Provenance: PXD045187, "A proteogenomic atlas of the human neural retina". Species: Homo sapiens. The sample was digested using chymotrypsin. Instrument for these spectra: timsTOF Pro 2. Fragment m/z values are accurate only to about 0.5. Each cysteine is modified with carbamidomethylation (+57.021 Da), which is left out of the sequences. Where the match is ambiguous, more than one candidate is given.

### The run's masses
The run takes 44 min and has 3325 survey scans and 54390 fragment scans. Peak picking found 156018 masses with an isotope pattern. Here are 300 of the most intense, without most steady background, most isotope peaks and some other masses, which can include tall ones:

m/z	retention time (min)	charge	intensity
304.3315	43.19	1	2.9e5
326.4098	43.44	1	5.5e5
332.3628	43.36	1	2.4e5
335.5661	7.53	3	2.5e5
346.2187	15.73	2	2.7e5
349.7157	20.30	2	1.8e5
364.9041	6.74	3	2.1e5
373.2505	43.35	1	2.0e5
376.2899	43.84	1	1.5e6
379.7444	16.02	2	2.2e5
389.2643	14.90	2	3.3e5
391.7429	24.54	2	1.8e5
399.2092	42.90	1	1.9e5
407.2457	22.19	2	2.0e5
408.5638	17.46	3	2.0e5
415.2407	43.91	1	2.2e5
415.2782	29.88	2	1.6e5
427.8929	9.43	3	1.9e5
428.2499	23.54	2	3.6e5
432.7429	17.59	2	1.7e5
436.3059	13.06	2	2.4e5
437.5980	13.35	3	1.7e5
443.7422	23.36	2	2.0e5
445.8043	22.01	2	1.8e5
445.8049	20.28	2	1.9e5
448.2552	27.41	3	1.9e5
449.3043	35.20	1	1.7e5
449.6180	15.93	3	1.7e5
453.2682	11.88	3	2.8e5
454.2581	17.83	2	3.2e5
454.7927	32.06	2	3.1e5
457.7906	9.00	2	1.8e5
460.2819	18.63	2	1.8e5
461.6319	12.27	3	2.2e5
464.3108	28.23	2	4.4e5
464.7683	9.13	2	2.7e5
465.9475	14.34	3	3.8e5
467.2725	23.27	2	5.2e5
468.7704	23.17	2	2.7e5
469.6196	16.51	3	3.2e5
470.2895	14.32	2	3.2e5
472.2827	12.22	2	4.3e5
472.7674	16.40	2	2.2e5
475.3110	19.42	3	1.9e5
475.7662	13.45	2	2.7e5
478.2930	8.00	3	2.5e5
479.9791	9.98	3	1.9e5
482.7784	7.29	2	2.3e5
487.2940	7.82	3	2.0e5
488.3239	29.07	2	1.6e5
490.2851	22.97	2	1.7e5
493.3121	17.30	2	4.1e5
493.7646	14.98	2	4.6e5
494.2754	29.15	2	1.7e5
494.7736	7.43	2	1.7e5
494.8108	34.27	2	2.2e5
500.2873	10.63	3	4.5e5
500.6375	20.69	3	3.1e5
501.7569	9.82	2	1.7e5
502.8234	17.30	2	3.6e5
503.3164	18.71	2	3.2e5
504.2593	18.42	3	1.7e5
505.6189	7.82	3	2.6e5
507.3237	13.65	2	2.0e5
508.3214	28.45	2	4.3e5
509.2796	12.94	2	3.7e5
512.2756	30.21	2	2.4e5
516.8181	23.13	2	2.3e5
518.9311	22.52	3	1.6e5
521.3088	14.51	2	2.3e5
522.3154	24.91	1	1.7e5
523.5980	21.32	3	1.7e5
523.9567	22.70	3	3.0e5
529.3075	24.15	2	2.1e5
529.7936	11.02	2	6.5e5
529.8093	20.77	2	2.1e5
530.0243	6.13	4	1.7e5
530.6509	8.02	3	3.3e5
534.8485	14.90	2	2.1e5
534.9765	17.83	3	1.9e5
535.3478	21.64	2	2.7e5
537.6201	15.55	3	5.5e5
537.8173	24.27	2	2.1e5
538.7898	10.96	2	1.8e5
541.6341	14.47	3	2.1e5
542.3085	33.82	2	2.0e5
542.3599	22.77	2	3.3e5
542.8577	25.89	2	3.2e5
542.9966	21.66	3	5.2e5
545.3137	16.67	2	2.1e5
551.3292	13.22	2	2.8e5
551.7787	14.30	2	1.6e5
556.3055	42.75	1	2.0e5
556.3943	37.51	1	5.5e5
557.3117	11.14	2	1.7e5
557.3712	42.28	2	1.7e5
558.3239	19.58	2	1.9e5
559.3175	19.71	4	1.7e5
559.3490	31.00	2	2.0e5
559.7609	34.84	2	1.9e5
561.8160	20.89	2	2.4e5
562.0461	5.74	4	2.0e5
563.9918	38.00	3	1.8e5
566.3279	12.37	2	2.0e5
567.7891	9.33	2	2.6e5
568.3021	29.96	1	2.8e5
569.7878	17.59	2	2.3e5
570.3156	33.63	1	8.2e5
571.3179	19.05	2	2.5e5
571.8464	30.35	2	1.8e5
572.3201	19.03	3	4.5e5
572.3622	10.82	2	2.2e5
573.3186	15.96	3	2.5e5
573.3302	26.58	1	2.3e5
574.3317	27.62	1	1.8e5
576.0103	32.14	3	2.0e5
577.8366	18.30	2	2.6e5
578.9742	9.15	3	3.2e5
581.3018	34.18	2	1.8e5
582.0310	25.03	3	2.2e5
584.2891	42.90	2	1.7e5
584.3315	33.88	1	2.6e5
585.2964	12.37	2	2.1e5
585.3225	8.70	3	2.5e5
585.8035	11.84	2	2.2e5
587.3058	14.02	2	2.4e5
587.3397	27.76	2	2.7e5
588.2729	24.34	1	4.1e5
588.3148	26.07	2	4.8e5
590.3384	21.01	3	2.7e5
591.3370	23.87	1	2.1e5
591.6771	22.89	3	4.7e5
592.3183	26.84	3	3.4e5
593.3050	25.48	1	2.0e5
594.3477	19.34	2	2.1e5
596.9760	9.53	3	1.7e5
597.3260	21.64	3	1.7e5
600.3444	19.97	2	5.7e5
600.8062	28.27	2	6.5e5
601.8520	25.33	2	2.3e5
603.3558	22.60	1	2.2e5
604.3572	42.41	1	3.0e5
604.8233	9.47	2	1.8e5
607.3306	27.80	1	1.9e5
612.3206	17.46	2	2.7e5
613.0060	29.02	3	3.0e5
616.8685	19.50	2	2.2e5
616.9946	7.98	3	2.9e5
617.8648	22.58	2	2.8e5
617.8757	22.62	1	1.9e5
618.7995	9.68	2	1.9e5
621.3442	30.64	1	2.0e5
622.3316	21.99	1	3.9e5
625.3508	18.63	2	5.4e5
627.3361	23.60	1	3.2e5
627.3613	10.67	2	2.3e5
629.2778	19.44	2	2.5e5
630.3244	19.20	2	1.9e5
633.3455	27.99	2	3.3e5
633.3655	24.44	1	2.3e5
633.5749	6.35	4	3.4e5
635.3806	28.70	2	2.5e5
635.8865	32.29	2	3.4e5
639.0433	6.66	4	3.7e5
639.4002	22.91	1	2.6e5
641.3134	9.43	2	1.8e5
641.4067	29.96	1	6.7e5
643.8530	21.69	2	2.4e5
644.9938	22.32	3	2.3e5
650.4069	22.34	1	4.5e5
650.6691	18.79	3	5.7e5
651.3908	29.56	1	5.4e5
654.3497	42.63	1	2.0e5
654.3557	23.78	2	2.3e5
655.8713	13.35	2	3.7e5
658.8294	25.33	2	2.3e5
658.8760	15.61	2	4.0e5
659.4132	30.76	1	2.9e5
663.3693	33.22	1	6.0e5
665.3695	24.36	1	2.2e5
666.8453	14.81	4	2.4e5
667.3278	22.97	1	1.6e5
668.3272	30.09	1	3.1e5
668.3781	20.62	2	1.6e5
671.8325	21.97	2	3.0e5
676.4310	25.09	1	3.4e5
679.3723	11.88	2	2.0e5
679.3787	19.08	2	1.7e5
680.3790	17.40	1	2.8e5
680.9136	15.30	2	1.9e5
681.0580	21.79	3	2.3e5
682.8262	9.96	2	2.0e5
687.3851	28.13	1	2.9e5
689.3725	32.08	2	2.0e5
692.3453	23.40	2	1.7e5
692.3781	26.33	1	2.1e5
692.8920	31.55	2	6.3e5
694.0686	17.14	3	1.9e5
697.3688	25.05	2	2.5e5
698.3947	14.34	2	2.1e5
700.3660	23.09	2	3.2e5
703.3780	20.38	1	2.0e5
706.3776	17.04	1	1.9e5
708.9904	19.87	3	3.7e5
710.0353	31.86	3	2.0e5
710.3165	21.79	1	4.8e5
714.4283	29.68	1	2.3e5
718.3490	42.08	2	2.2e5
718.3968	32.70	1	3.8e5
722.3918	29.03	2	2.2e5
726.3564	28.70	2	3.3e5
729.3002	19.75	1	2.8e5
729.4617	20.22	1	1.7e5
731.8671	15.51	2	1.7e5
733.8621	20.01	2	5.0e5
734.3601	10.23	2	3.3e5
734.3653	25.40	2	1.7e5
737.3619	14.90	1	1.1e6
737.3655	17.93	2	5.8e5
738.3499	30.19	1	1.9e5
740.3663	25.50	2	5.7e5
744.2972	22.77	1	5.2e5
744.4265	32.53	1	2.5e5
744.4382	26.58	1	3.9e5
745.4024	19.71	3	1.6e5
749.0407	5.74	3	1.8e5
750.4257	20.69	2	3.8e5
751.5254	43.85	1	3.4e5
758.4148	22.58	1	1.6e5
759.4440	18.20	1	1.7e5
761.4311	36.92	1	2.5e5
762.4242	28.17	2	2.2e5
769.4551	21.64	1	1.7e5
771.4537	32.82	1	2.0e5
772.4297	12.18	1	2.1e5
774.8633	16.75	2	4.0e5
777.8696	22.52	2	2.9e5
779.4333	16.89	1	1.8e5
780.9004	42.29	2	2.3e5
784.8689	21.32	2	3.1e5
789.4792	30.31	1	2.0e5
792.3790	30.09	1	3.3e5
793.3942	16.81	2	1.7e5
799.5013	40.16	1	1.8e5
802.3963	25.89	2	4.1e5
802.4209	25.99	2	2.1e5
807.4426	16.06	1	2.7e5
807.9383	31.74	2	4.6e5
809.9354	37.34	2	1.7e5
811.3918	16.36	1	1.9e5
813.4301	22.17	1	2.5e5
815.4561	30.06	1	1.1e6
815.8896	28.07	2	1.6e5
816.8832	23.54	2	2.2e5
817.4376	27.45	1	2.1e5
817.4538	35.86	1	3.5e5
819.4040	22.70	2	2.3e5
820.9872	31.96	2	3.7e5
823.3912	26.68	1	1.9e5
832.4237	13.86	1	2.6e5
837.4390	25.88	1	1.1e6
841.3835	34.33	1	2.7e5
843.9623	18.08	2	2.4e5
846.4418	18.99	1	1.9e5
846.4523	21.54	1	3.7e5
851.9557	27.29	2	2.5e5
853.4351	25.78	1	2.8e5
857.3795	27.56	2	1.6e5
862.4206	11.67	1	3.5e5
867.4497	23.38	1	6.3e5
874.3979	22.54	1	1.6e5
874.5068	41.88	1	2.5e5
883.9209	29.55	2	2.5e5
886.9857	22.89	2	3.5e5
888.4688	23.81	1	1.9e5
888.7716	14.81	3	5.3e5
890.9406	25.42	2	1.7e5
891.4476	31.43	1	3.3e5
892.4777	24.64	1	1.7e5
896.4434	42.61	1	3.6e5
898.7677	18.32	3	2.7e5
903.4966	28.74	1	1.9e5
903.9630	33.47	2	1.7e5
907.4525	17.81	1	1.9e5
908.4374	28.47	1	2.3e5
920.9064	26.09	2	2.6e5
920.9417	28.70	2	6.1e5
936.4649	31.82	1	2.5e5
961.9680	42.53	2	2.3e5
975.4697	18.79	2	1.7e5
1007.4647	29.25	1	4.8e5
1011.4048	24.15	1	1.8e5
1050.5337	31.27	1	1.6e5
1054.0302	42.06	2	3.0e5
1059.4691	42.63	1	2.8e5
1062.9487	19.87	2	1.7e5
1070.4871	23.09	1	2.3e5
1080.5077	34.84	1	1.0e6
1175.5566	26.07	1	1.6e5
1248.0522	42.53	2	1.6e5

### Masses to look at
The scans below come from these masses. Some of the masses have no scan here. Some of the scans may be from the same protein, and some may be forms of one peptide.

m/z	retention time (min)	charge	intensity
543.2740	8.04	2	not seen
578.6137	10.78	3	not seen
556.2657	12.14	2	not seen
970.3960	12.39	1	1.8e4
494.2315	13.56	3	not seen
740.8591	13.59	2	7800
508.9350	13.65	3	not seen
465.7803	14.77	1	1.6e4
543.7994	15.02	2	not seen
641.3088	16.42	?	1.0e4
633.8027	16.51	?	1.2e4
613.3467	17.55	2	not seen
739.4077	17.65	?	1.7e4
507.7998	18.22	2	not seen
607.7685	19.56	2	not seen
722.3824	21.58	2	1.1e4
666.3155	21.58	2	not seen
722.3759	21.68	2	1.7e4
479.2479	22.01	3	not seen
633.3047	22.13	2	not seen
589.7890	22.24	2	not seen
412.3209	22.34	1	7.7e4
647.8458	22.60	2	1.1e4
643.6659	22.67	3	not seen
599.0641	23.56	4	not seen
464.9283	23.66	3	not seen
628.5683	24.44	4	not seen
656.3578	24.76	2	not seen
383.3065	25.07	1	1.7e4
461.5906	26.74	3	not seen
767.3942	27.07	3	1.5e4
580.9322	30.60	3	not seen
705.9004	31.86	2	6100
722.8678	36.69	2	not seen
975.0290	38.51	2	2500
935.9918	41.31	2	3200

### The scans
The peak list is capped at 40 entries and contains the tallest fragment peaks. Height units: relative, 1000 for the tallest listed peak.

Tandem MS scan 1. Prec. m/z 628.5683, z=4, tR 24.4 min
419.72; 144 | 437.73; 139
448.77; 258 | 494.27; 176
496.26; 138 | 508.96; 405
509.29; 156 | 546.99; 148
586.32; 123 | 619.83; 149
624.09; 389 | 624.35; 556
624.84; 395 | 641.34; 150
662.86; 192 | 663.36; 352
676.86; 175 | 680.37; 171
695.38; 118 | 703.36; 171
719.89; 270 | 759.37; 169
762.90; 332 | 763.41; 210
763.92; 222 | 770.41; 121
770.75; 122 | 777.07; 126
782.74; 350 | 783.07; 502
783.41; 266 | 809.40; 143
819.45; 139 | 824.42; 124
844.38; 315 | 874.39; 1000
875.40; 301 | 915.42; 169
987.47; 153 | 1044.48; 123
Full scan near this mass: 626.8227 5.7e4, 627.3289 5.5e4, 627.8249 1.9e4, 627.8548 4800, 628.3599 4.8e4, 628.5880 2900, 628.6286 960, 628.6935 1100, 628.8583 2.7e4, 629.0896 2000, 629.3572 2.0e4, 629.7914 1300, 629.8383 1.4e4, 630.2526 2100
Plausible peptides:
1) DSTRLEGDLSLADKDVTAKDSKF, probability 90%
Peak identities: 874.39: b8+, 624.35: y5+, 783.07: b22+++, 508.96: y14+++, 624.09: p-H2O++++, 762.90: y14++, 875.40: b8+ isotope, 662.86: y12++, 494.27: b9++, 759.37: b7+, 987.47: b9+, 437.73: b8++, 819.45: y15++, 496.26: y4+, 770.75: y21+++, 695.38: y6+

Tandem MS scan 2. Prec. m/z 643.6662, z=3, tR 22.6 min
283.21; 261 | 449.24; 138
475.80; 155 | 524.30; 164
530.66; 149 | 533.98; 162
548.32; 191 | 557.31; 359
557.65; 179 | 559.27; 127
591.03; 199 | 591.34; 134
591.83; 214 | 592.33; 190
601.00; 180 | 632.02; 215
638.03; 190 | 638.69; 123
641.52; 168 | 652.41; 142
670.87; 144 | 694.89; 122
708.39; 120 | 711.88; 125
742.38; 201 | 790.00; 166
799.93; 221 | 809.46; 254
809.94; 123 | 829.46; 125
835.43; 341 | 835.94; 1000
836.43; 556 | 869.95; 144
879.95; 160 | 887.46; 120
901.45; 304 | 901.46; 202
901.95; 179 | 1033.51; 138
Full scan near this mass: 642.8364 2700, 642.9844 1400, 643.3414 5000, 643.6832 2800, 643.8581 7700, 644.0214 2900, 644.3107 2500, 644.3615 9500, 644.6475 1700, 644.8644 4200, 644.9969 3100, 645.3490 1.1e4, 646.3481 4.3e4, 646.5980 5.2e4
Plausible peptides:
1) KMPSFGVSAPGKSIEASVH, probability 99%
Peak identities: 557.31: y17+++, 835.43: y17++, 901.45: y18++, 591.83: y12++, 742.38: y7+, 548.32: y11++, 641.52: y13++, 530.66: b11++, 591.34: b5+, 559.27: b17+++, 887.46: b18++ or b9-H2O+

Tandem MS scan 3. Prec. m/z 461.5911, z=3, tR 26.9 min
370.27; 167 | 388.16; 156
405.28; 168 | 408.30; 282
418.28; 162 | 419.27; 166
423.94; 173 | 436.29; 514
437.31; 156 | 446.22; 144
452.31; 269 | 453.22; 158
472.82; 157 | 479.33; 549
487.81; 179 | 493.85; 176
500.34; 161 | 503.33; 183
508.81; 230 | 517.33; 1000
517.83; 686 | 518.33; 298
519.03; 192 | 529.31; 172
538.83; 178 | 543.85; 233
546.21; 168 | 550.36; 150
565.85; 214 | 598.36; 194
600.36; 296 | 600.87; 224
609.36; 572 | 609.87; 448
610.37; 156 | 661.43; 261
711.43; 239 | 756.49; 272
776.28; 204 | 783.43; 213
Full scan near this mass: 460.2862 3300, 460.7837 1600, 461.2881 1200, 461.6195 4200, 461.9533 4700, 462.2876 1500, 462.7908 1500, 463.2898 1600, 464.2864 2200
Plausible peptides:
1) KGHLPKLQMPSF, probability 80%
2) anything else, probability 20%
Peak identities: 517.33: b9++, 609.36: y5+, 436.29: b4+, 661.43: b6+, 565.85: b10++, 419.27: b4-NH3+ or y11+++, 418.28: b4-H2O+, 437.31: b4+ isotope

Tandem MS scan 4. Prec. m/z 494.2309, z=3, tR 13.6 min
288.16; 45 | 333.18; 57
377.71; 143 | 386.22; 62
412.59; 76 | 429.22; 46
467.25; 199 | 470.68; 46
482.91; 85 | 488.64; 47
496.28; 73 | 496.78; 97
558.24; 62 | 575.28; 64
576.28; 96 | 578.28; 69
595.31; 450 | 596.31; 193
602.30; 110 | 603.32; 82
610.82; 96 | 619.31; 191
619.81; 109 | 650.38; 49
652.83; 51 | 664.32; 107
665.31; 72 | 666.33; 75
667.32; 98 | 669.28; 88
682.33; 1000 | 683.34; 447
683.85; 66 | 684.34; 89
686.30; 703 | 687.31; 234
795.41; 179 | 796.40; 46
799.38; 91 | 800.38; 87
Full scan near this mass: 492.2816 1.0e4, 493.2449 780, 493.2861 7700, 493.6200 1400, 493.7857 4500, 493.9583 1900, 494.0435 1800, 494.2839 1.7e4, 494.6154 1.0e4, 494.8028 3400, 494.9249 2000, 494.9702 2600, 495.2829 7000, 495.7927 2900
Plausible peptides:
1) FGHSEQISQERY, probability 99%
Peak identities: 682.33: y5+, 686.30: b6+, 595.31: y4+, 683.34: y5+ isotope, 687.31: b6+ isotope, 467.25: y3+, 596.31: y4+ isotope, 795.41: y6+, 664.32: y5-H2O+, 667.32: y11++, 799.38: b7+, 669.28: b6-NH3+, 578.28: y4-NH3+, 558.24: b5+, 650.38: b11++, 429.22: b4+, 796.40: y6+ isotope

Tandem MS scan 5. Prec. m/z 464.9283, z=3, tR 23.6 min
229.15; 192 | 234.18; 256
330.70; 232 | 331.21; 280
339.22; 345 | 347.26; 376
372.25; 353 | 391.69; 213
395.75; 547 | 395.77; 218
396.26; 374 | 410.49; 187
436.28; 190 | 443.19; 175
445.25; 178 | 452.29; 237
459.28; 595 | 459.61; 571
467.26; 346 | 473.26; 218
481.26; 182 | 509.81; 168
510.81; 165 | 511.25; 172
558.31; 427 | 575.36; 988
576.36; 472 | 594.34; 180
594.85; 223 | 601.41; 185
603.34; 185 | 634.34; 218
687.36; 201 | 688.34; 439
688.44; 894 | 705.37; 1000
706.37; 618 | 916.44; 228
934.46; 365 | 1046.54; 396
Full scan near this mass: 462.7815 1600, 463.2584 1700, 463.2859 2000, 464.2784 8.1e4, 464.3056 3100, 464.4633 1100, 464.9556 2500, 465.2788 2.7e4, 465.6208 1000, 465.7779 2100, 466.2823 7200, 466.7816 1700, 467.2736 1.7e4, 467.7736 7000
Plausible peptides:
1) KDKDFAIDIIKS, probability 99%
Peak identities: 705.37: b6+, 575.36: y5+, 688.44: y6+, 576.36: y5+ isotope, 558.31: y5-NH3+, 1046.54: b9+, 347.26: y3+, 372.25: b3+, 467.26: b8++, 234.18: y2+, 916.44: b8-NH3+, 634.34: b5+, 687.36: b6-H2O+, 445.25: y8-NH3++ or y8-H2O++, 511.25: y9++

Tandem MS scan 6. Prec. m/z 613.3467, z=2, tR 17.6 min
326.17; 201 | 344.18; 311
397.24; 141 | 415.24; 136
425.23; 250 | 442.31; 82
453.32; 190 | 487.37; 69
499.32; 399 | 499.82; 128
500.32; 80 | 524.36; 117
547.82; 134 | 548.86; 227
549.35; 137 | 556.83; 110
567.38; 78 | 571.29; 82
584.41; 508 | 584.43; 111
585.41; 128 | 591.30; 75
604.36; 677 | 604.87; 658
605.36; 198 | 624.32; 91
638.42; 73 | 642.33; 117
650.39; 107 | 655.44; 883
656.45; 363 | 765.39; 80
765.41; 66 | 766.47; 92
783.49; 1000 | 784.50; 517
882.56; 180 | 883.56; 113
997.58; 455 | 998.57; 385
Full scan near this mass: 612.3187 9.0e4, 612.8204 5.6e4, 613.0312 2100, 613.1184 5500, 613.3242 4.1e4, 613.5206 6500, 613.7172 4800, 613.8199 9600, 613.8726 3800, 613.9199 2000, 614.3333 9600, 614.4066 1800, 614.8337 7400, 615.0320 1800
Plausible peptides:
1) EVDVQAPRAKL, probability 99%
Peak identities: 783.49: y7+, 655.44: y6+, 604.36: p-H2O++, 784.50: y7+ isotope, 584.41: y5+, 997.58: y9+, 499.32: y9++, 656.45: y6+ isotope, 344.18: b3+, 425.23: b4-H2O+, 548.86: y10++, 326.17: b3-H2O+, 882.56: y8+, 415.24: a4+, 547.82: b10++, 642.33: b6+, 883.56: y8+ isotope, 766.47: y7-NH3+, 624.32: b6-H2O+, 571.29: b5+, 567.38: y5-NH3+, 638.42: y6-NH3+, 487.37: y4+, 765.41: y7-H2O+

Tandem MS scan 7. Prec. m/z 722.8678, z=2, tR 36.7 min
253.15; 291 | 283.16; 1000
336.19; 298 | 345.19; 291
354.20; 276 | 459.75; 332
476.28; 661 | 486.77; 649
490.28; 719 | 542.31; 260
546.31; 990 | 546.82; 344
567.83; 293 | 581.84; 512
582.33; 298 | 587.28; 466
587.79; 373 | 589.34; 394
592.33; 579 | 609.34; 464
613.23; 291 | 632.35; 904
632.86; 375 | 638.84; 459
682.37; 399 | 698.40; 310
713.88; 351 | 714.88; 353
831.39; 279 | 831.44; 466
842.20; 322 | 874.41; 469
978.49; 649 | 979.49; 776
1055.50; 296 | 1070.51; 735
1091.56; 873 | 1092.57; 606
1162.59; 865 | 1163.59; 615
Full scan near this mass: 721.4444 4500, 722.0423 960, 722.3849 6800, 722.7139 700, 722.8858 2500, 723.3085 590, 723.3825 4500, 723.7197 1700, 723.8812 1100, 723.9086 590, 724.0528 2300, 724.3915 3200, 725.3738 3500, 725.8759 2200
Plausible peptides:
1) FPKITEDFIATY, probability 99%
Peak identities: 283.16: y2+, 546.31: b9++, 632.35: b11++, 1091.56: b9+, 1162.59: b10+, 978.49: b8+, 1163.59: b10+ isotope, 1092.57: b9+ isotope, 581.84: b10++, 587.28: b5+, 831.44: b7+, 713.88: p-H2O++, 698.40: b6-H2O+, 336.19: y3-H2O+, 345.19: a3+, 354.20: y3+

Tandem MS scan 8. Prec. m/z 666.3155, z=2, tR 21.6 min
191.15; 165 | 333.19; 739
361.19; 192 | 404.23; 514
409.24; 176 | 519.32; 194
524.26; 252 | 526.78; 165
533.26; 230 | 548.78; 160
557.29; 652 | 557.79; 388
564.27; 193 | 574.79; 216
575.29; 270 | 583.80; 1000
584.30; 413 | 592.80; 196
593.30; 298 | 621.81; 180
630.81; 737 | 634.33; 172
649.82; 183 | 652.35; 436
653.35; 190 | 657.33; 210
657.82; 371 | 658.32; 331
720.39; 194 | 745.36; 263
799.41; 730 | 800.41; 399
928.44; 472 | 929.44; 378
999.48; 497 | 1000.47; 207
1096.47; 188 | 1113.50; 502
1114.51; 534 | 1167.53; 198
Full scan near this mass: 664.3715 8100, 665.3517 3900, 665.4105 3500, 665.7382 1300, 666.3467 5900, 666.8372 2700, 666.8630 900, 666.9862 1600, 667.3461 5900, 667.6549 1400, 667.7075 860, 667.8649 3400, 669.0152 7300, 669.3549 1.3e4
Plausible peptides:
1) AFNAEFKDKDF, probability 99%
Peak identities: 583.80: b10++, 333.19: b3+, 630.81: y10++, 799.41: y6+, 557.29: y9++, 404.23: b4+, 1113.50: y9+, 999.48: y8+, 928.44: y7+, 652.35: y5+, 800.41: y6+ isotope, 524.26: y4+, 533.26: b5+, 657.33: p-H2O++, 1000.47: y8+ isotope, 653.35: y5+ isotope, 1096.47: y9-NH3+, 621.81: y10-H2O++, 409.24: y3+, 634.33: y5-H2O+, 191.15: a2+

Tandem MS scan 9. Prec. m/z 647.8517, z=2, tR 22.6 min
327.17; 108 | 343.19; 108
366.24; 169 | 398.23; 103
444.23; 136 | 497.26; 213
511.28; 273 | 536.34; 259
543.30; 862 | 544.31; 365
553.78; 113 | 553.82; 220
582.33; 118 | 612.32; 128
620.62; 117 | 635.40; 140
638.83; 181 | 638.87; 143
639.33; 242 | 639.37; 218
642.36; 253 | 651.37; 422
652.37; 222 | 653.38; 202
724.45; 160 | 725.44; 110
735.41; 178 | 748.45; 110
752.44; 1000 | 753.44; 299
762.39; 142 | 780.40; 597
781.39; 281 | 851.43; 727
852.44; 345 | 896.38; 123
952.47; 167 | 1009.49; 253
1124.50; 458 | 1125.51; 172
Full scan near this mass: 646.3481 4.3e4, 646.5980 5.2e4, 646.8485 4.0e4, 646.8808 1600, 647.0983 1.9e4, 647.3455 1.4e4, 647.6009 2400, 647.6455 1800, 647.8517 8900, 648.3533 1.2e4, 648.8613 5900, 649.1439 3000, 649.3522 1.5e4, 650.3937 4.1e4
Plausible peptides:
1) KLPEGQVPEGAGL, probability 90%
Peak identities: 752.44: b7+, 543.30: y6+, 544.31: y6+ isotope, 753.44: b7+ isotope, 642.36: y7+, 497.26: a5+, 638.83: p-H2O++, 735.41: b7-NH3+, 635.40: b6-H2O+

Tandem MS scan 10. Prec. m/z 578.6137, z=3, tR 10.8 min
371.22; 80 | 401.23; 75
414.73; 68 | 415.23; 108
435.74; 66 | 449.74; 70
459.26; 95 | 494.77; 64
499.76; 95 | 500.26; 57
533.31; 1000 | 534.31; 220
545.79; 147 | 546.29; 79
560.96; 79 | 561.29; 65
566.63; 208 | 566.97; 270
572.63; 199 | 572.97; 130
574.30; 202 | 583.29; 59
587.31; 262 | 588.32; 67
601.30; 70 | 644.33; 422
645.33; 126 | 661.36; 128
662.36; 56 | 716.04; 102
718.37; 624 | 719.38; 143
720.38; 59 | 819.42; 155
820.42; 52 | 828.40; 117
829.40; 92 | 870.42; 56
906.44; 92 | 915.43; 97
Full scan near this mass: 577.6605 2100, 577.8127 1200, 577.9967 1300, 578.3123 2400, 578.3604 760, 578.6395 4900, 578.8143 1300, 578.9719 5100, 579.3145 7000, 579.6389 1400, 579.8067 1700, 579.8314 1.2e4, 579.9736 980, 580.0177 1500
Plausible peptides:
1) RTGSGQGPSSTGQPGRGF, probability 99%
Peak identities: 533.31: y5+, 718.37: y7+, 644.33: b7+, 587.31: b6+, 534.31: y5+ isotope, 574.30: y12++, 572.63: p-H2O+++, 819.42: y8+, 545.79: y11++, 719.38: y7+ isotope, 661.36: y6+, 645.33: b7+ isotope, 828.40: b9+, 915.43: b10+, 459.26: b5+, 499.76: b11-H2O++, 906.44: y9+, 371.22: b8++, 601.30: b13++, 414.73: b9++, 588.32: b6+ isotope, 662.36: y6+ isotope, 820.42: y8+ isotope

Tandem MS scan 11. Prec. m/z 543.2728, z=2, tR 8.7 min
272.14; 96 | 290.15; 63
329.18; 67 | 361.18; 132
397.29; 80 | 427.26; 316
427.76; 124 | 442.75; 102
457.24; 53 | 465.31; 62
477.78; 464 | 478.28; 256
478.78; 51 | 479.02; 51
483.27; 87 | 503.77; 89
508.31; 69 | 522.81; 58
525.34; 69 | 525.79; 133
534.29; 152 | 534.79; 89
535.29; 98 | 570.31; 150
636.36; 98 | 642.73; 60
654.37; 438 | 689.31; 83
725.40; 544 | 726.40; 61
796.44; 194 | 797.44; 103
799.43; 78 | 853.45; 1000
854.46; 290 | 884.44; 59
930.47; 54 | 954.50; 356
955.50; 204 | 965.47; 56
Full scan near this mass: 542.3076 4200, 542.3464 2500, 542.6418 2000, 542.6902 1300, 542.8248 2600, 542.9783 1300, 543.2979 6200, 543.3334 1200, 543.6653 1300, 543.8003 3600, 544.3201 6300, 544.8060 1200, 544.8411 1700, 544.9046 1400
Plausible peptides:
1) MTGAAEQIKH, probability 99%
Peak identities: 853.45: y8+, 725.40: y6+, 477.78: y9++, 654.37: y5+, 954.50: y9+, 427.26: y8++, 854.46: y8+ isotope, 955.50: y9+ isotope, 796.44: y7+, 534.29: p-H2O++, 361.18: b4+, 797.44: y7+ isotope, 636.36: y5-H2O+, 272.14: b3-H2O+, 689.31: b7+, 397.29: y3+, 508.31: y4-NH3+, 525.34: y4+, 290.15: b3+, 726.40: y6+ isotope, 930.47: b9+

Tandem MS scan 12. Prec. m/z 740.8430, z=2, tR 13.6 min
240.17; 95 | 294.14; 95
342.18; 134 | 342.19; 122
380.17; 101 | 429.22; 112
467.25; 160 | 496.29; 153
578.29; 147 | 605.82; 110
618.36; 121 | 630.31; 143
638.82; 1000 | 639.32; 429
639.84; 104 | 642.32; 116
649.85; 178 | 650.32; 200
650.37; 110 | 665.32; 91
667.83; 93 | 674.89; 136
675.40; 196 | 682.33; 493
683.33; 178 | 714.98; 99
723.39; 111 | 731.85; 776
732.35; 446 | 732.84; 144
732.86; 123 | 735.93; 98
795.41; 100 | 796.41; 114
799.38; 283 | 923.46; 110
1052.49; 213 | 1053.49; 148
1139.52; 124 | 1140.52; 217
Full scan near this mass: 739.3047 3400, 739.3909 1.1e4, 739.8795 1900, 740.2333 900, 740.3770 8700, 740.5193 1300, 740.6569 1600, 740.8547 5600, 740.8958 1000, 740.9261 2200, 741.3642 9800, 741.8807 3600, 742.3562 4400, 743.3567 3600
Same neutral mass as scan 4, in a different charge state and at about the same time. The peaks in common include scan 4's b4+, b7+, b11++, y3+, y5+ and y6+.
Plausible peptides:
1) FGHSEQISQERY, probability 99%
Peak identities: 638.82: y10++, 731.85: p-H2O++, 682.33: y5+, 799.38: b7+, 1052.49: y8+, 650.32: b11++, 683.33: y5+ isotope, 467.25: y3+, 1053.49: y8+ isotope, 578.29: y4-NH3+, 342.18: b3+, 1139.52: y9+, 429.22: b4+, 923.46: y7+, 795.41: y6+, 665.32: y5-NH3+

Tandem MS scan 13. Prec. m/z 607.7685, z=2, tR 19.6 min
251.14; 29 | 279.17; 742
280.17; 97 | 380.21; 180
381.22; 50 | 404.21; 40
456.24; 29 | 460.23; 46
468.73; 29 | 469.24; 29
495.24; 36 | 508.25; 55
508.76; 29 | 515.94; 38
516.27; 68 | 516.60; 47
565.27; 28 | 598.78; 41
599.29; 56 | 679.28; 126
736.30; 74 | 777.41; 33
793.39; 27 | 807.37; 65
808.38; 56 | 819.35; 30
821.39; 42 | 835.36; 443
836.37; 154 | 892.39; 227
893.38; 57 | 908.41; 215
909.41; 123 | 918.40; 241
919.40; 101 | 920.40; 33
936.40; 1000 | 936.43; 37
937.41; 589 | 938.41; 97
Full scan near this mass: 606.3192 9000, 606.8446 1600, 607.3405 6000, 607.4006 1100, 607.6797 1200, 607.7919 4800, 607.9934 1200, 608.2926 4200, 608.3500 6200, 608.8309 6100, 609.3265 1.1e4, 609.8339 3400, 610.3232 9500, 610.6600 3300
Plausible peptides:
1) DYREDGVTPY, probability 99%
Peak identities: 936.40: y8+ or b8+, 279.17: y2+, 835.36: b7+, 918.40: b8-H2O+ or y8-H2O+, 908.41: a8+, 380.21: y3+, 836.37: b7+ isotope, 679.28: b5+, 736.30: b6+, 807.37: a7+, 381.22: y3+ isotope, 598.78: p-H2O++, 251.14: a2+

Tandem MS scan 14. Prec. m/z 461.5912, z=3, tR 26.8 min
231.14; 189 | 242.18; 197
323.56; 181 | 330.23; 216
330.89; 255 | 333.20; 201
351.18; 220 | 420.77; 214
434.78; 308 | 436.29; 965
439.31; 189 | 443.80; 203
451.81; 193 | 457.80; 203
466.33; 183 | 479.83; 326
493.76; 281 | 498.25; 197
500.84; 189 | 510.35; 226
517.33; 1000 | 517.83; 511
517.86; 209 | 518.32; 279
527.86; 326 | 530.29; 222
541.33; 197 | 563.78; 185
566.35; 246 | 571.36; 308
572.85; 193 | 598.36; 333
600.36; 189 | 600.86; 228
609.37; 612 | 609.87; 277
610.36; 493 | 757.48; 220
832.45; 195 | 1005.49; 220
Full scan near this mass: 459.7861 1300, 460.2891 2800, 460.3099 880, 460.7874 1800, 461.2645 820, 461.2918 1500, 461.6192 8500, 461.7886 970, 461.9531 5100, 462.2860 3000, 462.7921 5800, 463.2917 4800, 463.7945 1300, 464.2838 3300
Plausible peptides:
1) KGHLPKLQMPSF, probability 99%
Peak identities: 517.33: b9++, 436.29: b4+, 609.37: y5+ or b11++, 451.81: b8++, 600.36: b11-H2O++

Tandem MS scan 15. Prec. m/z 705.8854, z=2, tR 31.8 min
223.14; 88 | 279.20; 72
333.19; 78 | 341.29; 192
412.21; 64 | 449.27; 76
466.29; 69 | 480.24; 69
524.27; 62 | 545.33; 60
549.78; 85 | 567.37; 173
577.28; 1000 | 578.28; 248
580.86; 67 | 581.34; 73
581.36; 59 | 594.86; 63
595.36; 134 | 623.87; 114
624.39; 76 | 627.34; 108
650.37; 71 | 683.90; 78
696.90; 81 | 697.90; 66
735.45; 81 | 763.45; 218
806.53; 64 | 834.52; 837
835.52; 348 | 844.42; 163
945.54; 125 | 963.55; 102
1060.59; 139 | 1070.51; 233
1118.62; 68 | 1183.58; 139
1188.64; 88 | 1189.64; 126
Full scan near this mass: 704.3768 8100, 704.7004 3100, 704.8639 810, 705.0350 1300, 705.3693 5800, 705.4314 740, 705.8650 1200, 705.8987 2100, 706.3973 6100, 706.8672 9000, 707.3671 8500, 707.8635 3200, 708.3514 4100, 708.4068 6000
Plausible peptides:
1) VKLPEGPLPEGAGF, probability 99%
Peak identities: 577.28: y6+, 834.52: b8+, 835.52: b8+ isotope, 578.28: y6+ isotope, 1070.51: y11+, 341.29: b3+, 567.37: b5+, 844.42: y9+, 1060.59: b10+, 1183.58: y12+, 223.14: y2+, 1188.64: b12+, 696.90: p-H2O++, 333.19: y4-H2O+, 624.39: b6+, 466.29: b9++, 480.24: y5+, 806.53: a8+, 594.86: b12++

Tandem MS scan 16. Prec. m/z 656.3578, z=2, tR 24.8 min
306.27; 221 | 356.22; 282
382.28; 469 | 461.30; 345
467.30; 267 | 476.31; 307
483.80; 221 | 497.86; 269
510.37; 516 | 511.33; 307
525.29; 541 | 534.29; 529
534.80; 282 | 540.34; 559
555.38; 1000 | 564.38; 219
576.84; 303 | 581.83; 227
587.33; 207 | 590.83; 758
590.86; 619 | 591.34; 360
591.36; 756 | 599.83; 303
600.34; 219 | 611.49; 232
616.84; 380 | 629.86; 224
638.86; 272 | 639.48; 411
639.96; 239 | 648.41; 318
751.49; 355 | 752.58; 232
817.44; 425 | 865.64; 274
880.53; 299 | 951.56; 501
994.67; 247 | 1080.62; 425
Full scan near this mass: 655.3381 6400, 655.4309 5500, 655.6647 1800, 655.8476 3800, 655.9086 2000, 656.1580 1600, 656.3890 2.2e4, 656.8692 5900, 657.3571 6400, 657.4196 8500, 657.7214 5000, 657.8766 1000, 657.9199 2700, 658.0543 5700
Relative to scan 11, the neutral mass is about 226.17 Da heavier. Moved by the same mass, divided by the ion's charge: scan 11's y4+ to 751.49 (y6+ here), y5+ to 880.53 (y7+ here), y6+ to 951.56 (y8+ here), y8++ to 540.34 (y10++ here).
Plausible peptides:
1) MTGAAEQIKHIL, probability 99%
Peak identities: 590.83: y11++ or b11++, 540.34: y10++, 534.29: b10++, 510.37: y4+, 951.56: y8+, 382.28: y3+, 751.49: y6+, 476.31: y8++, 880.53: y7+, 467.30: y8-H2O++, 581.83: y11-H2O++ or b11-H2O++

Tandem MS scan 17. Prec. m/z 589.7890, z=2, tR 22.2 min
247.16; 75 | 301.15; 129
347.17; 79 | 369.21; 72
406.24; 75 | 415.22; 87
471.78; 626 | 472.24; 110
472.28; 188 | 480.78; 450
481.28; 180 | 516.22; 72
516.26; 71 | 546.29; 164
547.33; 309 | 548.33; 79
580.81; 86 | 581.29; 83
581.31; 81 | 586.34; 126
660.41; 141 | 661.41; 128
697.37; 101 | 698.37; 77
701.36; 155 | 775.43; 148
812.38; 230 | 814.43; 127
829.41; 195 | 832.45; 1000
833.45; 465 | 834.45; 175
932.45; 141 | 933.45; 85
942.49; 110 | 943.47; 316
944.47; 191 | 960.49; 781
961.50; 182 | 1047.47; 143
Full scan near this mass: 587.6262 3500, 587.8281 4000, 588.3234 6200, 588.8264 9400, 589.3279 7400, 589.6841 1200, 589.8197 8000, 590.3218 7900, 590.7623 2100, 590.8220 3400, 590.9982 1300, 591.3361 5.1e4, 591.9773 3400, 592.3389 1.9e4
Plausible peptides:
1) SMQGDLKATDL, probability 99%
Peak identities: 832.45: y8+, 960.49: y9+, 471.78: y9-H2O++, 833.45: y8+ isotope, 480.78: y9++, 943.47: y9-NH3+, 547.33: y5+, 944.47: y9-NH3+ isotope, 961.50: y9+ isotope, 546.29: y10++, 775.43: y7+, 1047.47: b10+, 932.45: b9+, 660.41: y6+, 814.43: y8-H2O+ or b8-NH3+, 942.49: y9-H2O+, 580.81: p-H2O++, 933.45: b9+ isotope, 347.17: b3+, 548.33: y5+ isotope, 247.16: y2+

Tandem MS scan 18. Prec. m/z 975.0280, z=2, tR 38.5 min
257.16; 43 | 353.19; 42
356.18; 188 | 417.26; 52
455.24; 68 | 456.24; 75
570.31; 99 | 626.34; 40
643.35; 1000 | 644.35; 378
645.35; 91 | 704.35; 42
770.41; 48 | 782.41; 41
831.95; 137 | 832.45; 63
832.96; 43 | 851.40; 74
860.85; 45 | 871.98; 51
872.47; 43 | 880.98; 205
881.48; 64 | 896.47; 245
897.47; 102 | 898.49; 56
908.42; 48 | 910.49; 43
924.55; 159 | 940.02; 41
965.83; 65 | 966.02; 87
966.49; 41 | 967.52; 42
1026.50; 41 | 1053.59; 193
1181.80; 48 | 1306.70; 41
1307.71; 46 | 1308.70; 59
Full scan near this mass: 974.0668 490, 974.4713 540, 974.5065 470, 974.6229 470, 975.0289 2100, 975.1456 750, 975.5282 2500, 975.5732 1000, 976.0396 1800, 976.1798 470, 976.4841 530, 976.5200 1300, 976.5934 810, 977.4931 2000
Plausible peptides:
1) AGQVDVKLLEGPVPEEVGL, probability 90%
Peak identities: 643.35: y6+, 644.35: y6+ isotope, 896.47: y9+, 880.98: b17++, 1053.59: b10+, 356.18: b4+, 924.55: b9+, 897.47: y9+ isotope, 570.31: b6+, 966.02: p-H2O++, 417.26: y4+, 257.16: b3+, 1306.70: b13+, 626.34: y6-NH3+

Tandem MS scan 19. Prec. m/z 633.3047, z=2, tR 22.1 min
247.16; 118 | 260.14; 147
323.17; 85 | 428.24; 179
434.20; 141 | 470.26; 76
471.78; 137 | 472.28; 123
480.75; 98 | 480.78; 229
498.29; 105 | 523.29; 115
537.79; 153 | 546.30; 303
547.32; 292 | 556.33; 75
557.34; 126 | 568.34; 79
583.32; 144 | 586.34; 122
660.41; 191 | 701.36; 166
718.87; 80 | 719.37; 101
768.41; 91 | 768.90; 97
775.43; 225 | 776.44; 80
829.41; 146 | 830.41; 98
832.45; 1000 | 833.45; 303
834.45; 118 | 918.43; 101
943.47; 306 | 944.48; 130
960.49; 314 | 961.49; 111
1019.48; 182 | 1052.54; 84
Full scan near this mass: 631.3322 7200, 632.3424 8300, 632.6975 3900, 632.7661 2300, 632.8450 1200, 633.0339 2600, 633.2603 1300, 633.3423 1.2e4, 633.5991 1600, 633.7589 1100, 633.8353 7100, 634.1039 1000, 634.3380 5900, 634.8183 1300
Relative to scan 17, the neutral mass is about 87.03 Da heavier. The peaks in common include scan 17's y2+, y5+, y6+, y7+, y8+, y9+, y9++ and y10++. Moved by the same mass: scan 17's b3+ to 434.20 (b4+ here), b9+ to 1019.48 (b10+ here).
Plausible peptides:
1) SSMQGDLKATDL, probability 99%
Peak identities: 832.45: y8+, 960.49: y9+, 943.47: y9-NH3+, 546.30: y10++, 833.45: y8+ isotope, 547.32: y5+, 480.78: y9++, 775.43: y7+, 660.41: y6+, 1019.48: b10+, 701.36: b7-H2O+, 829.41: b8-H2O+, 434.20: b4+, 944.48: y9-NH3+ isotope, 247.16: y2+, 961.49: y9+ isotope, 918.43: b9+, 719.37: b7+, 776.44: y7+ isotope

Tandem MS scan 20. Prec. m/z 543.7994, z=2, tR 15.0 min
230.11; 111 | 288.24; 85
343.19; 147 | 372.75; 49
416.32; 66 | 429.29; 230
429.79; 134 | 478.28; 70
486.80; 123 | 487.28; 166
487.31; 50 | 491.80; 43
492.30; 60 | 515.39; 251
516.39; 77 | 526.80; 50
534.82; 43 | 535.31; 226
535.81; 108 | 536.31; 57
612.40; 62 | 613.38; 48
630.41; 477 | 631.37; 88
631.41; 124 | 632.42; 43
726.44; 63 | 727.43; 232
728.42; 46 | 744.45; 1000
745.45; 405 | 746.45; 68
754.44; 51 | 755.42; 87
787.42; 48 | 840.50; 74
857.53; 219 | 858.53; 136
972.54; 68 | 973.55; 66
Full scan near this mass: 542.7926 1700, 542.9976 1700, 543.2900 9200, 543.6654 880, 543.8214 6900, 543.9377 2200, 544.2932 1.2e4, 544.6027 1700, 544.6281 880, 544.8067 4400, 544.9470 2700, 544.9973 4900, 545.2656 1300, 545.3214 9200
Plausible peptides:
1) NDINDVKRL, probability 99%
Peak identities: 744.45: y6+, 630.41: y5+, 745.45: y6+ isotope, 515.39: y4+, 727.43: y6-NH3+, 429.29: y7++ or a4+, 857.53: y7+, 343.19: b3+, 858.53: y7+ isotope, 486.80: y8++, 230.11: b2+, 631.37: y5+ isotope, 288.24: y2+, 516.39: y4+ isotope, 840.50: y7-NH3+, 972.54: y8+, 416.32: y3+, 726.44: y6-H2O+, 612.40: y5-H2O+, 372.75: y6++, 728.42: y6-NH3+ isotope, 534.82: p-H2O++

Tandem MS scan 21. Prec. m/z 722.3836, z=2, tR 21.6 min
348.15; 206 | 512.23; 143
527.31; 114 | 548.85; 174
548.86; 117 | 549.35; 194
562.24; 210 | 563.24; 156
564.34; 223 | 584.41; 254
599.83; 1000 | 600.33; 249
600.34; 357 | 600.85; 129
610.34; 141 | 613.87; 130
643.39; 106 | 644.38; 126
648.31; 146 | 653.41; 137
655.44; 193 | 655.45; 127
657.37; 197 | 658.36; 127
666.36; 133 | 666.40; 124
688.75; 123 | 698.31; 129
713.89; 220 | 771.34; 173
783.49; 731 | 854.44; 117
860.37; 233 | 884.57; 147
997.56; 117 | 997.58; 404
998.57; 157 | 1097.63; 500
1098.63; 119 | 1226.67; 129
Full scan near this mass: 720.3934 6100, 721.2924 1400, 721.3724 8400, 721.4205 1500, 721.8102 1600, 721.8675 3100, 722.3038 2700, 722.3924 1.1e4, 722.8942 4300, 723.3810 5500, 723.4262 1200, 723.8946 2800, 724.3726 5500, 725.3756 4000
Relative to scan 6, the neutral mass is about 218.07 Da heavier. Shared peaks include that scan's y5+, y6+, y7+, y9+ and y10++. Shifted by that mass: that scan's b3+ to 562.24 (b5+ here), b6+ to 860.37 (b8+ here).
Plausible peptides:
1) SMEVDVQAPRAKL, probability 99%
Peak identities: 783.49: y7+, 997.58: y9+, 584.41: y5+, 860.37: b8+, 562.24: b5+, 348.15: b3+, 655.44: y6+, 548.85: y10++, 771.34: b7-H2O+, 998.57: y9+ isotope, 643.39: b6-H2O+

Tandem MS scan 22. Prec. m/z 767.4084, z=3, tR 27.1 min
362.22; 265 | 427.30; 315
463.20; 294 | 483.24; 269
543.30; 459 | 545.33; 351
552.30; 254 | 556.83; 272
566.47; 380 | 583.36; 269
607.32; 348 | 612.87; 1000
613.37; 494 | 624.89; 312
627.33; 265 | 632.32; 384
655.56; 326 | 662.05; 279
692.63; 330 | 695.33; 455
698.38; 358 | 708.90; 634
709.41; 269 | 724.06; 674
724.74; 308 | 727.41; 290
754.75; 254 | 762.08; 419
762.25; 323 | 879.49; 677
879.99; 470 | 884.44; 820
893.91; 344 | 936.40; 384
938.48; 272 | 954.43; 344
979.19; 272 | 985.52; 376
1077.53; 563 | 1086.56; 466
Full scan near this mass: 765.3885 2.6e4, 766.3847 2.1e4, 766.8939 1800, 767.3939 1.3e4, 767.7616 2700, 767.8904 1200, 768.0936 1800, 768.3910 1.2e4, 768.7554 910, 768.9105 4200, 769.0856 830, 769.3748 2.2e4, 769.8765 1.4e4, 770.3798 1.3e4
Plausible peptides:
1) KVQADQVDVKLPEGHLPEGAGL, probability 90%
Peak identities: 612.87: b11++, 884.44: b8+, 879.49: b16++, 724.06: b21+++, 708.90: y14++, 1086.56: y21++, 543.30: y6+, 427.30: b4+, 754.75: b14++

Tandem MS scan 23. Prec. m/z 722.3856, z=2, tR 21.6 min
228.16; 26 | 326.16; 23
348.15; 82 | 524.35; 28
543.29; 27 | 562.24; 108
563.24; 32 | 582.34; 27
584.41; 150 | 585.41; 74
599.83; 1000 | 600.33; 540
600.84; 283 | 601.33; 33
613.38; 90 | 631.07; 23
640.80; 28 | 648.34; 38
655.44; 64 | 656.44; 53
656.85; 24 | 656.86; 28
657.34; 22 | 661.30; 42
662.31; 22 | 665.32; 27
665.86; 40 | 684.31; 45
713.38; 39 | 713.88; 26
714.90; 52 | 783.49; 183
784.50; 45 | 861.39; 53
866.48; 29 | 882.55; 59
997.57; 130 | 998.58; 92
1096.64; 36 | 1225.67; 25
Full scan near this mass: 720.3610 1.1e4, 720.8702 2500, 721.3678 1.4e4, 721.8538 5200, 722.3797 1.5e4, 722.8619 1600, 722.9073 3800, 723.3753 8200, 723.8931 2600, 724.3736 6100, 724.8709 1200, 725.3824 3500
Same precursor as scan 21 and at about the same time. Recurring here: scan 21's b3+, b5+, y5+, y6+, y7+ and y9+.
Plausible peptides:
1) SMEVDVQAPRAKL, probability 99%
Peak identities: 783.49: y7+, 584.41: y5+, 997.57: y9+, 562.24: b5+, 998.58: y9+ isotope, 613.38: y11++, 348.15: b3+, 585.41: y5+ isotope, 655.44: y6+, 882.55: y8+, 784.50: y7+ isotope, 661.30: b6+, 713.38: p-H2O++, 1096.64: y10+, 563.24: b5+ isotope, 656.86: b12++, 1225.67: y11+, 662.31: b6+ isotope

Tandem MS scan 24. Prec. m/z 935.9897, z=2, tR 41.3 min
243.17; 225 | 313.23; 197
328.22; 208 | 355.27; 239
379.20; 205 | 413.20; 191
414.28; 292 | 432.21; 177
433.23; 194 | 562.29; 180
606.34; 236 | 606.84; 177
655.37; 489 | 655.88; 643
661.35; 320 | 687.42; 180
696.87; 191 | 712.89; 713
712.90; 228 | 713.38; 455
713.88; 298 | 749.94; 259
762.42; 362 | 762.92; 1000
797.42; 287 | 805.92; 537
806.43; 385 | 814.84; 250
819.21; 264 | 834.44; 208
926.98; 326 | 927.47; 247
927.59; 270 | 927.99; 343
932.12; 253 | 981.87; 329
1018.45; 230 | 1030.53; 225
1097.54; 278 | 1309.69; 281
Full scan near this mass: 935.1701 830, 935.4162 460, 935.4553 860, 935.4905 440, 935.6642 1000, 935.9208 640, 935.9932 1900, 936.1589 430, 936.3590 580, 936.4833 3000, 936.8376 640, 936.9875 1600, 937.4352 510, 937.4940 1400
Plausible peptides:
1) RVSAPGESIEALVDVSEL, probability 90%
Peak identities: 712.89: b14++, 805.92: b16++, 655.37: b13++, 762.42: b15++, 926.98: p-H2O++, 661.35: y6+, 414.28: b4+, 1309.69: b13+, 1097.54: b11+, 243.17: y2-H2O+, 562.29: y5+

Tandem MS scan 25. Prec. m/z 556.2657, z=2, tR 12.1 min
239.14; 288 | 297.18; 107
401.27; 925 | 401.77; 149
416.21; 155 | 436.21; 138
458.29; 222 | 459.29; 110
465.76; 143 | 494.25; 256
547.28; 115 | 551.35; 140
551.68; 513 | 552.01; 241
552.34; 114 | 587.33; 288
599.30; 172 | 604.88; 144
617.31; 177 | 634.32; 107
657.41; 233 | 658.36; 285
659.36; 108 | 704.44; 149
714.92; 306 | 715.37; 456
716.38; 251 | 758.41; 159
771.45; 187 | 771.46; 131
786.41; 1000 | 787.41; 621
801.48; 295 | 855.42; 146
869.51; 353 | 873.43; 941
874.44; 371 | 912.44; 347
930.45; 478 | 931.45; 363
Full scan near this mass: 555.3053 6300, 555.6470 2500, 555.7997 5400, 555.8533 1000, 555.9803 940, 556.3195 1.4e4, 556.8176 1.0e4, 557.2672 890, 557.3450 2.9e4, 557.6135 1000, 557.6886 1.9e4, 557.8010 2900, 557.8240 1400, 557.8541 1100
Plausible peptides:
1) KTEVEAGASGY, probability 99%
Peak identities: 786.41: b8+, 873.43: b9+, 787.41: b8+ isotope, 930.45: b10+, 715.37: b7+, 874.44: b9+ isotope, 931.45: b10+ isotope, 912.44: b10-H2O+, 239.14: y2+, 587.33: b5+, 658.36: b6+, 716.38: b7+ isotope, 458.29: b4+, 758.41: a8+, 855.42: b9-H2O+, 465.76: b10++, 436.21: y5-H2O+, 547.28: p-H2O++, 659.36: b6+ isotope

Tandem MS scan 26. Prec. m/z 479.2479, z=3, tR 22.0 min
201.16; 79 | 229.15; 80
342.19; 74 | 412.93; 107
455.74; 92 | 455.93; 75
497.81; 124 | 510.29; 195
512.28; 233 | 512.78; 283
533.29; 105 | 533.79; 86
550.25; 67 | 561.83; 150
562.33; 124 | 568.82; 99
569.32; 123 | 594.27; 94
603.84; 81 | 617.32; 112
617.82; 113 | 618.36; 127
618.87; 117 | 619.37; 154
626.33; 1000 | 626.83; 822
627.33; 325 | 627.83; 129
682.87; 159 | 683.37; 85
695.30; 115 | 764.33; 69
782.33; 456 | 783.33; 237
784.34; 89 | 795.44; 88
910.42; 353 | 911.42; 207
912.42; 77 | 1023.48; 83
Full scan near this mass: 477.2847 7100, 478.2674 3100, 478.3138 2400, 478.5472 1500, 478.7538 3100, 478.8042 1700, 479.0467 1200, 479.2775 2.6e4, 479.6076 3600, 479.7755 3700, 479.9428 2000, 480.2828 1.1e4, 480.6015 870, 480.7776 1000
Plausible peptides:
1) AIDIIKSTHDHW, probability 99%
Peak identities: 626.33: y10++, 782.33: y6+, 910.42: y7+, 783.33: y6+ isotope, 512.28: y8++, 911.42: y7+ isotope, 682.87: y11++, 695.30: y5+, 617.32: y10-H2O++, 412.93: b8-H2O++, 568.82: y9++, 594.27: y4+, 455.74: y7++ or y11+++, 1023.48: y8+, 229.15: y3++, 342.19: y2+, 764.33: y6-H2O+

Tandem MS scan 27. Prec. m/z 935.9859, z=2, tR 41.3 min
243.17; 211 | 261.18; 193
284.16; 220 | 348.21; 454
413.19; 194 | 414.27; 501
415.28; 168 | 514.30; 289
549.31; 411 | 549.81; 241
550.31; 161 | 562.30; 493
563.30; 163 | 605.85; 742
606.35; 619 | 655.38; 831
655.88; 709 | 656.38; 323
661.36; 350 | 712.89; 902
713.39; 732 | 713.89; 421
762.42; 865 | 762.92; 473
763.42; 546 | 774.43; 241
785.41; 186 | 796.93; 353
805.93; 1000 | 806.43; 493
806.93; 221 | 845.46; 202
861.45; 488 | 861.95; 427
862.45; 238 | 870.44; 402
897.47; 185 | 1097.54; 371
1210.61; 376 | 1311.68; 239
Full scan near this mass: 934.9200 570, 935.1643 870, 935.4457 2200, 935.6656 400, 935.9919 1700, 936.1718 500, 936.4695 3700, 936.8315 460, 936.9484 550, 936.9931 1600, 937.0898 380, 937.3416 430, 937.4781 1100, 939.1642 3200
The same precursor as scan 24 and at about the same time. The peaks in common include scan 24's b4+, b11+, b13++, b14++, b15++, b16++, y5+ and y6+.
Plausible peptides:
1) RVSAPGESIEALVDVSEL, probability 99%
Peak identities: 805.93: b16++, 712.89: b14++, 762.42: b15++, 655.38: b13++, 605.85: b12++, 414.27: b4+, 562.30: y5+, 348.21: y3+, 549.31: b11++, 870.44: b17++, 1210.61: b12+, 1097.54: b11+, 661.36: y6+, 774.43: y7+, 243.17: y2-H2O+, 845.46: y8+, 261.18: y2+, 897.47: b9+, 415.28: b4+ isotope, 563.30: y5+ isotope

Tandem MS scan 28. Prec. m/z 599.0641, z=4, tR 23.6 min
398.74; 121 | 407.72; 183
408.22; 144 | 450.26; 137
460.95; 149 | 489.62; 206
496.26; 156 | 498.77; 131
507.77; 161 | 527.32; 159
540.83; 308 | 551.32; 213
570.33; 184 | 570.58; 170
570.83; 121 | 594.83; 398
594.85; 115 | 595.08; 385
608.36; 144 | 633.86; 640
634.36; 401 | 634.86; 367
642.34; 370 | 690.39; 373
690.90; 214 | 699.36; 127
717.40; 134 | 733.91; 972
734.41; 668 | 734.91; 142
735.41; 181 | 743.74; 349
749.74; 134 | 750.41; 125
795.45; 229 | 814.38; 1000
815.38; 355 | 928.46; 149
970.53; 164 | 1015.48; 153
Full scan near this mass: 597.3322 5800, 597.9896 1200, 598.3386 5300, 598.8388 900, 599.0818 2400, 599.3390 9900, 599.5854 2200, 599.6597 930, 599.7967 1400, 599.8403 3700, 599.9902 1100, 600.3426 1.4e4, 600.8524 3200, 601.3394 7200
Plausible peptides:
1) DGARLEGDLSLADKGVTAKDSKF, probability 99%
Peak identities: 814.38: b8+, 733.91: y14++, 633.86: y12++, 594.83: p-H2O++++, 690.39: y13++, 642.34: b6+, 815.38: b8+ isotope, 743.74: b22+++, 540.83: y10++, 407.72: b8++, 507.77: b10++, 496.26: y4+, 460.95: y13+++, 749.74: b15++, 699.36: b7+, 398.74: y7++ or b8-H2O++

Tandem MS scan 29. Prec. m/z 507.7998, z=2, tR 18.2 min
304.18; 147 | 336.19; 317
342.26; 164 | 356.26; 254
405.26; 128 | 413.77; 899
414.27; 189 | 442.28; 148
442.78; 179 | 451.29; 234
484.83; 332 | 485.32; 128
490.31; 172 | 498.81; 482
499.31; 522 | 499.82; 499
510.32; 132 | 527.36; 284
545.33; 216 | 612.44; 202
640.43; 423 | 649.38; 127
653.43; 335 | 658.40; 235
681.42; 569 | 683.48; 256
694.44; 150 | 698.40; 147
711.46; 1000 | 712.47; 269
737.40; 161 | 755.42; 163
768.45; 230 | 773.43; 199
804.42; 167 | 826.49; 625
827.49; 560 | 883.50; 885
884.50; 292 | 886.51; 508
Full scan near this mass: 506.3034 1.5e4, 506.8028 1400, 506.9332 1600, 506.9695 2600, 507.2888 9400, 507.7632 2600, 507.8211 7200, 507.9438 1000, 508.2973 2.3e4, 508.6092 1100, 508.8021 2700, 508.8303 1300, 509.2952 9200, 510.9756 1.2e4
Plausible peptides:
1) KIREIADGL, probability 99%
Peak identities: 711.46: b6+, 413.77: b7++, 883.50: b8+, 826.49: b7+, 886.51: y8+, 498.81: p-H2O++, 640.43: b5+, 884.50: b8+ isotope, 527.36: b4+, 712.47: b6+ isotope, 683.48: a6+, 356.26: b6++, 612.44: a5+, 773.43: y7+, 755.42: y7-H2O+, 694.44: b6-NH3+, 442.28: b8++, 304.18: y3+, 510.32: b4-NH3+

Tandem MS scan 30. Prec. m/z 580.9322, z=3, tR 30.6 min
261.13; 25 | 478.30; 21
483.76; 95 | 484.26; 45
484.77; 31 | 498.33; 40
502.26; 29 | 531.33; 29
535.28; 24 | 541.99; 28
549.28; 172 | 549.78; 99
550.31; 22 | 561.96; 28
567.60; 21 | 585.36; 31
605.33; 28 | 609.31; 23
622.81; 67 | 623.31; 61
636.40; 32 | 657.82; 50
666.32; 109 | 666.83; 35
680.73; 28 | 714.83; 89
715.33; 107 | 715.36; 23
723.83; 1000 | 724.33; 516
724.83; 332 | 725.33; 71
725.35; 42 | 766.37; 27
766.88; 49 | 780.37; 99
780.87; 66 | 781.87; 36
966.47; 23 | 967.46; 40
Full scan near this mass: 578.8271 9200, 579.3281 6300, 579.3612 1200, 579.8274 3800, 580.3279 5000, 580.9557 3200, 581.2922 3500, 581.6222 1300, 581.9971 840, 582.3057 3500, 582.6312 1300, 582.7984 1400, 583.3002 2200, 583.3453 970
Plausible peptides:
1) RDLISHDEMFSDIY, probability 99%
Peak identities: 723.83: b12++, 549.28: b9++, 666.32: b11++, 780.37: b13++, 483.76: b8++, 714.83: b12-H2O++, 498.33: b4+, 585.36: b5+, 966.47: b8+

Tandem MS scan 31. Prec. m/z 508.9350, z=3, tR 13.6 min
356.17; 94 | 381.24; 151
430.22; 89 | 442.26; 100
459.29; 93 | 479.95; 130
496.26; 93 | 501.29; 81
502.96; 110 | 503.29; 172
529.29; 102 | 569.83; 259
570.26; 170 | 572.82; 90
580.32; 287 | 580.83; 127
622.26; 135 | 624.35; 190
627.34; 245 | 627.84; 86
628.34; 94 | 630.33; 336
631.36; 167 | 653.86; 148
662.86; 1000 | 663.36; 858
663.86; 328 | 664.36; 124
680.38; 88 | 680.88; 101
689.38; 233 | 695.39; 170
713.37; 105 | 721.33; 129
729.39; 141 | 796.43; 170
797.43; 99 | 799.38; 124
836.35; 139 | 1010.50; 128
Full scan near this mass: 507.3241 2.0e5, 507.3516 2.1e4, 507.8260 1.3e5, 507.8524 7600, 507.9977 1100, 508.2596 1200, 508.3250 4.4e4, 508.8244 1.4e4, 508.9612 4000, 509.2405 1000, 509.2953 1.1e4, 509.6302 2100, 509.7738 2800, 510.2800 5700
Against scan 1, the neutral mass is about 986.46 Da lighter. The peaks in common include that scan's y4+, y5+, y6+ and y12++.
Plausible peptides:
1) SLADKDVTAKDSKF, probability 99%
Peak identities: 662.86: y12++, 630.33: b6+, 569.83: y10++, 627.34: y11++, 624.35: y5+, 503.29: p-H2O+++, 796.43: y7+, 695.39: y6+, 631.36: b6+ isotope, 381.24: y3+, 729.39: b7+, 1010.50: y9+, 442.26: b9-H2O++ or y12+++, 797.43: y7+ isotope, 356.17: b7-H2O++, 496.26: y4+, 572.82: b11++, 680.38: b13++

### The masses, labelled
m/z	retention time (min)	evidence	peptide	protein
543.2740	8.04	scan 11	MTGAAEQIKH	TPT1 (or a close relative)
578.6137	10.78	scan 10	RTGSGQGPSSTGQPGRGF	AHNAK2
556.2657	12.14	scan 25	KTEVEAGASGY	AHNAK2
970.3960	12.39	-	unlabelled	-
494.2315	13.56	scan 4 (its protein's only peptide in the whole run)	FGHSEQISQERY	TMEM106B (rests on one peptide)
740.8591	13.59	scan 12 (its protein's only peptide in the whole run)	FGHSEQISQERY	TMEM106B (rests on one peptide)
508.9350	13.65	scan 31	SLADKDVTAKDSKF	AHNAK2
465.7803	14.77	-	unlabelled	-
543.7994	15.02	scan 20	NDINDVKRL	PPA1
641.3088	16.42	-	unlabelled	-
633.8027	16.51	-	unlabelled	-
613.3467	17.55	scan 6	EVDVQAPRAKL	AHNAK2
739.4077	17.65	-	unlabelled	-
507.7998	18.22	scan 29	KIREIADGL	TPT1
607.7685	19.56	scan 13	DYREDGVTPY	TPT1
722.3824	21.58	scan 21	SMEVDVQAPRAKL	AHNAK2
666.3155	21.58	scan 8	AFNAEFKDKDF	PPA1
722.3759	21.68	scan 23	SMEVDVQAPRAKL	AHNAK2
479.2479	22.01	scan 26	AIDIIKSTHDHW	PPA1
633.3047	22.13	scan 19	SSMQGDLKATDL	AHNAK2
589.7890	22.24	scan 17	SMQGDLKATDL	AHNAK2
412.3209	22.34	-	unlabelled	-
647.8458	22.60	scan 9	KLPEGQVPEGAGL	AHNAK2
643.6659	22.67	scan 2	KMPSFGVSAPGKSIEASVH	AHNAK2
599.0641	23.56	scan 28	DGARLEGDLSLADKGVTAKDSKF	AHNAK2
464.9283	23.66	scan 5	KDKDFAIDIIKS	PPA1
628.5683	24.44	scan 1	DSTRLEGDLSLADKDVTAKDSKF	AHNAK2
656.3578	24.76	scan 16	MTGAAEQIKHIL	TPT1 (or a close relative)
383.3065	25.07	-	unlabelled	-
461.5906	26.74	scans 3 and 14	KGHLPKLQMPSF	AHNAK2
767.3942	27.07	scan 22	KVQADQVDVKLPEGHLPEGAGL	AHNAK2
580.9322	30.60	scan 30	RDLISHDEMFSDIY	TPT1
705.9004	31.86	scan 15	VKLPEGPLPEGAGF	AHNAK2
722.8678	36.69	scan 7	FPKITEDFIATY	HTATSF1
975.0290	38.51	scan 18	AGQVDVKLLEGPVPEEVGL	AHNAK2
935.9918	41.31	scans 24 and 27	RVSAPGESIEALVDVSEL	AHNAK2

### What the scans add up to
- Scans 1, 2, 6, 9, 10, 14, 15, 17, 18, 19, 21, 22, 23, 24, 25, 27, 28 and 31: 16 peptides of Protein AHNAK2 (AHNAK2, Q8IVF2). These scans cover residues 116-126, 329-346, 798-810, 870-881, 985-998, 1056-1077, 1408-1419, 1724-1737, 1890-1902, 2214-2232, 2626-2648, 2659-2676, 3809-3827 and 4441-4463 of its 5795 residues. Scan 3 may belong here too.
- Scans 5, 8, 20 and 26: 4 peptides of Inorganic pyrophosphatase (PPA1, Q15181). These scans cover residues 170-178 and 205-227 of its 289 residues.
- Scans 11, 13, 16, 29 and 30: 5 peptides of Translationally-controlled tumor protein (TPT1, P13693). These scans cover residues 5-27, 115-126 and 150-159 of its 172 residues. 2 of the peptides could also come from a close relative.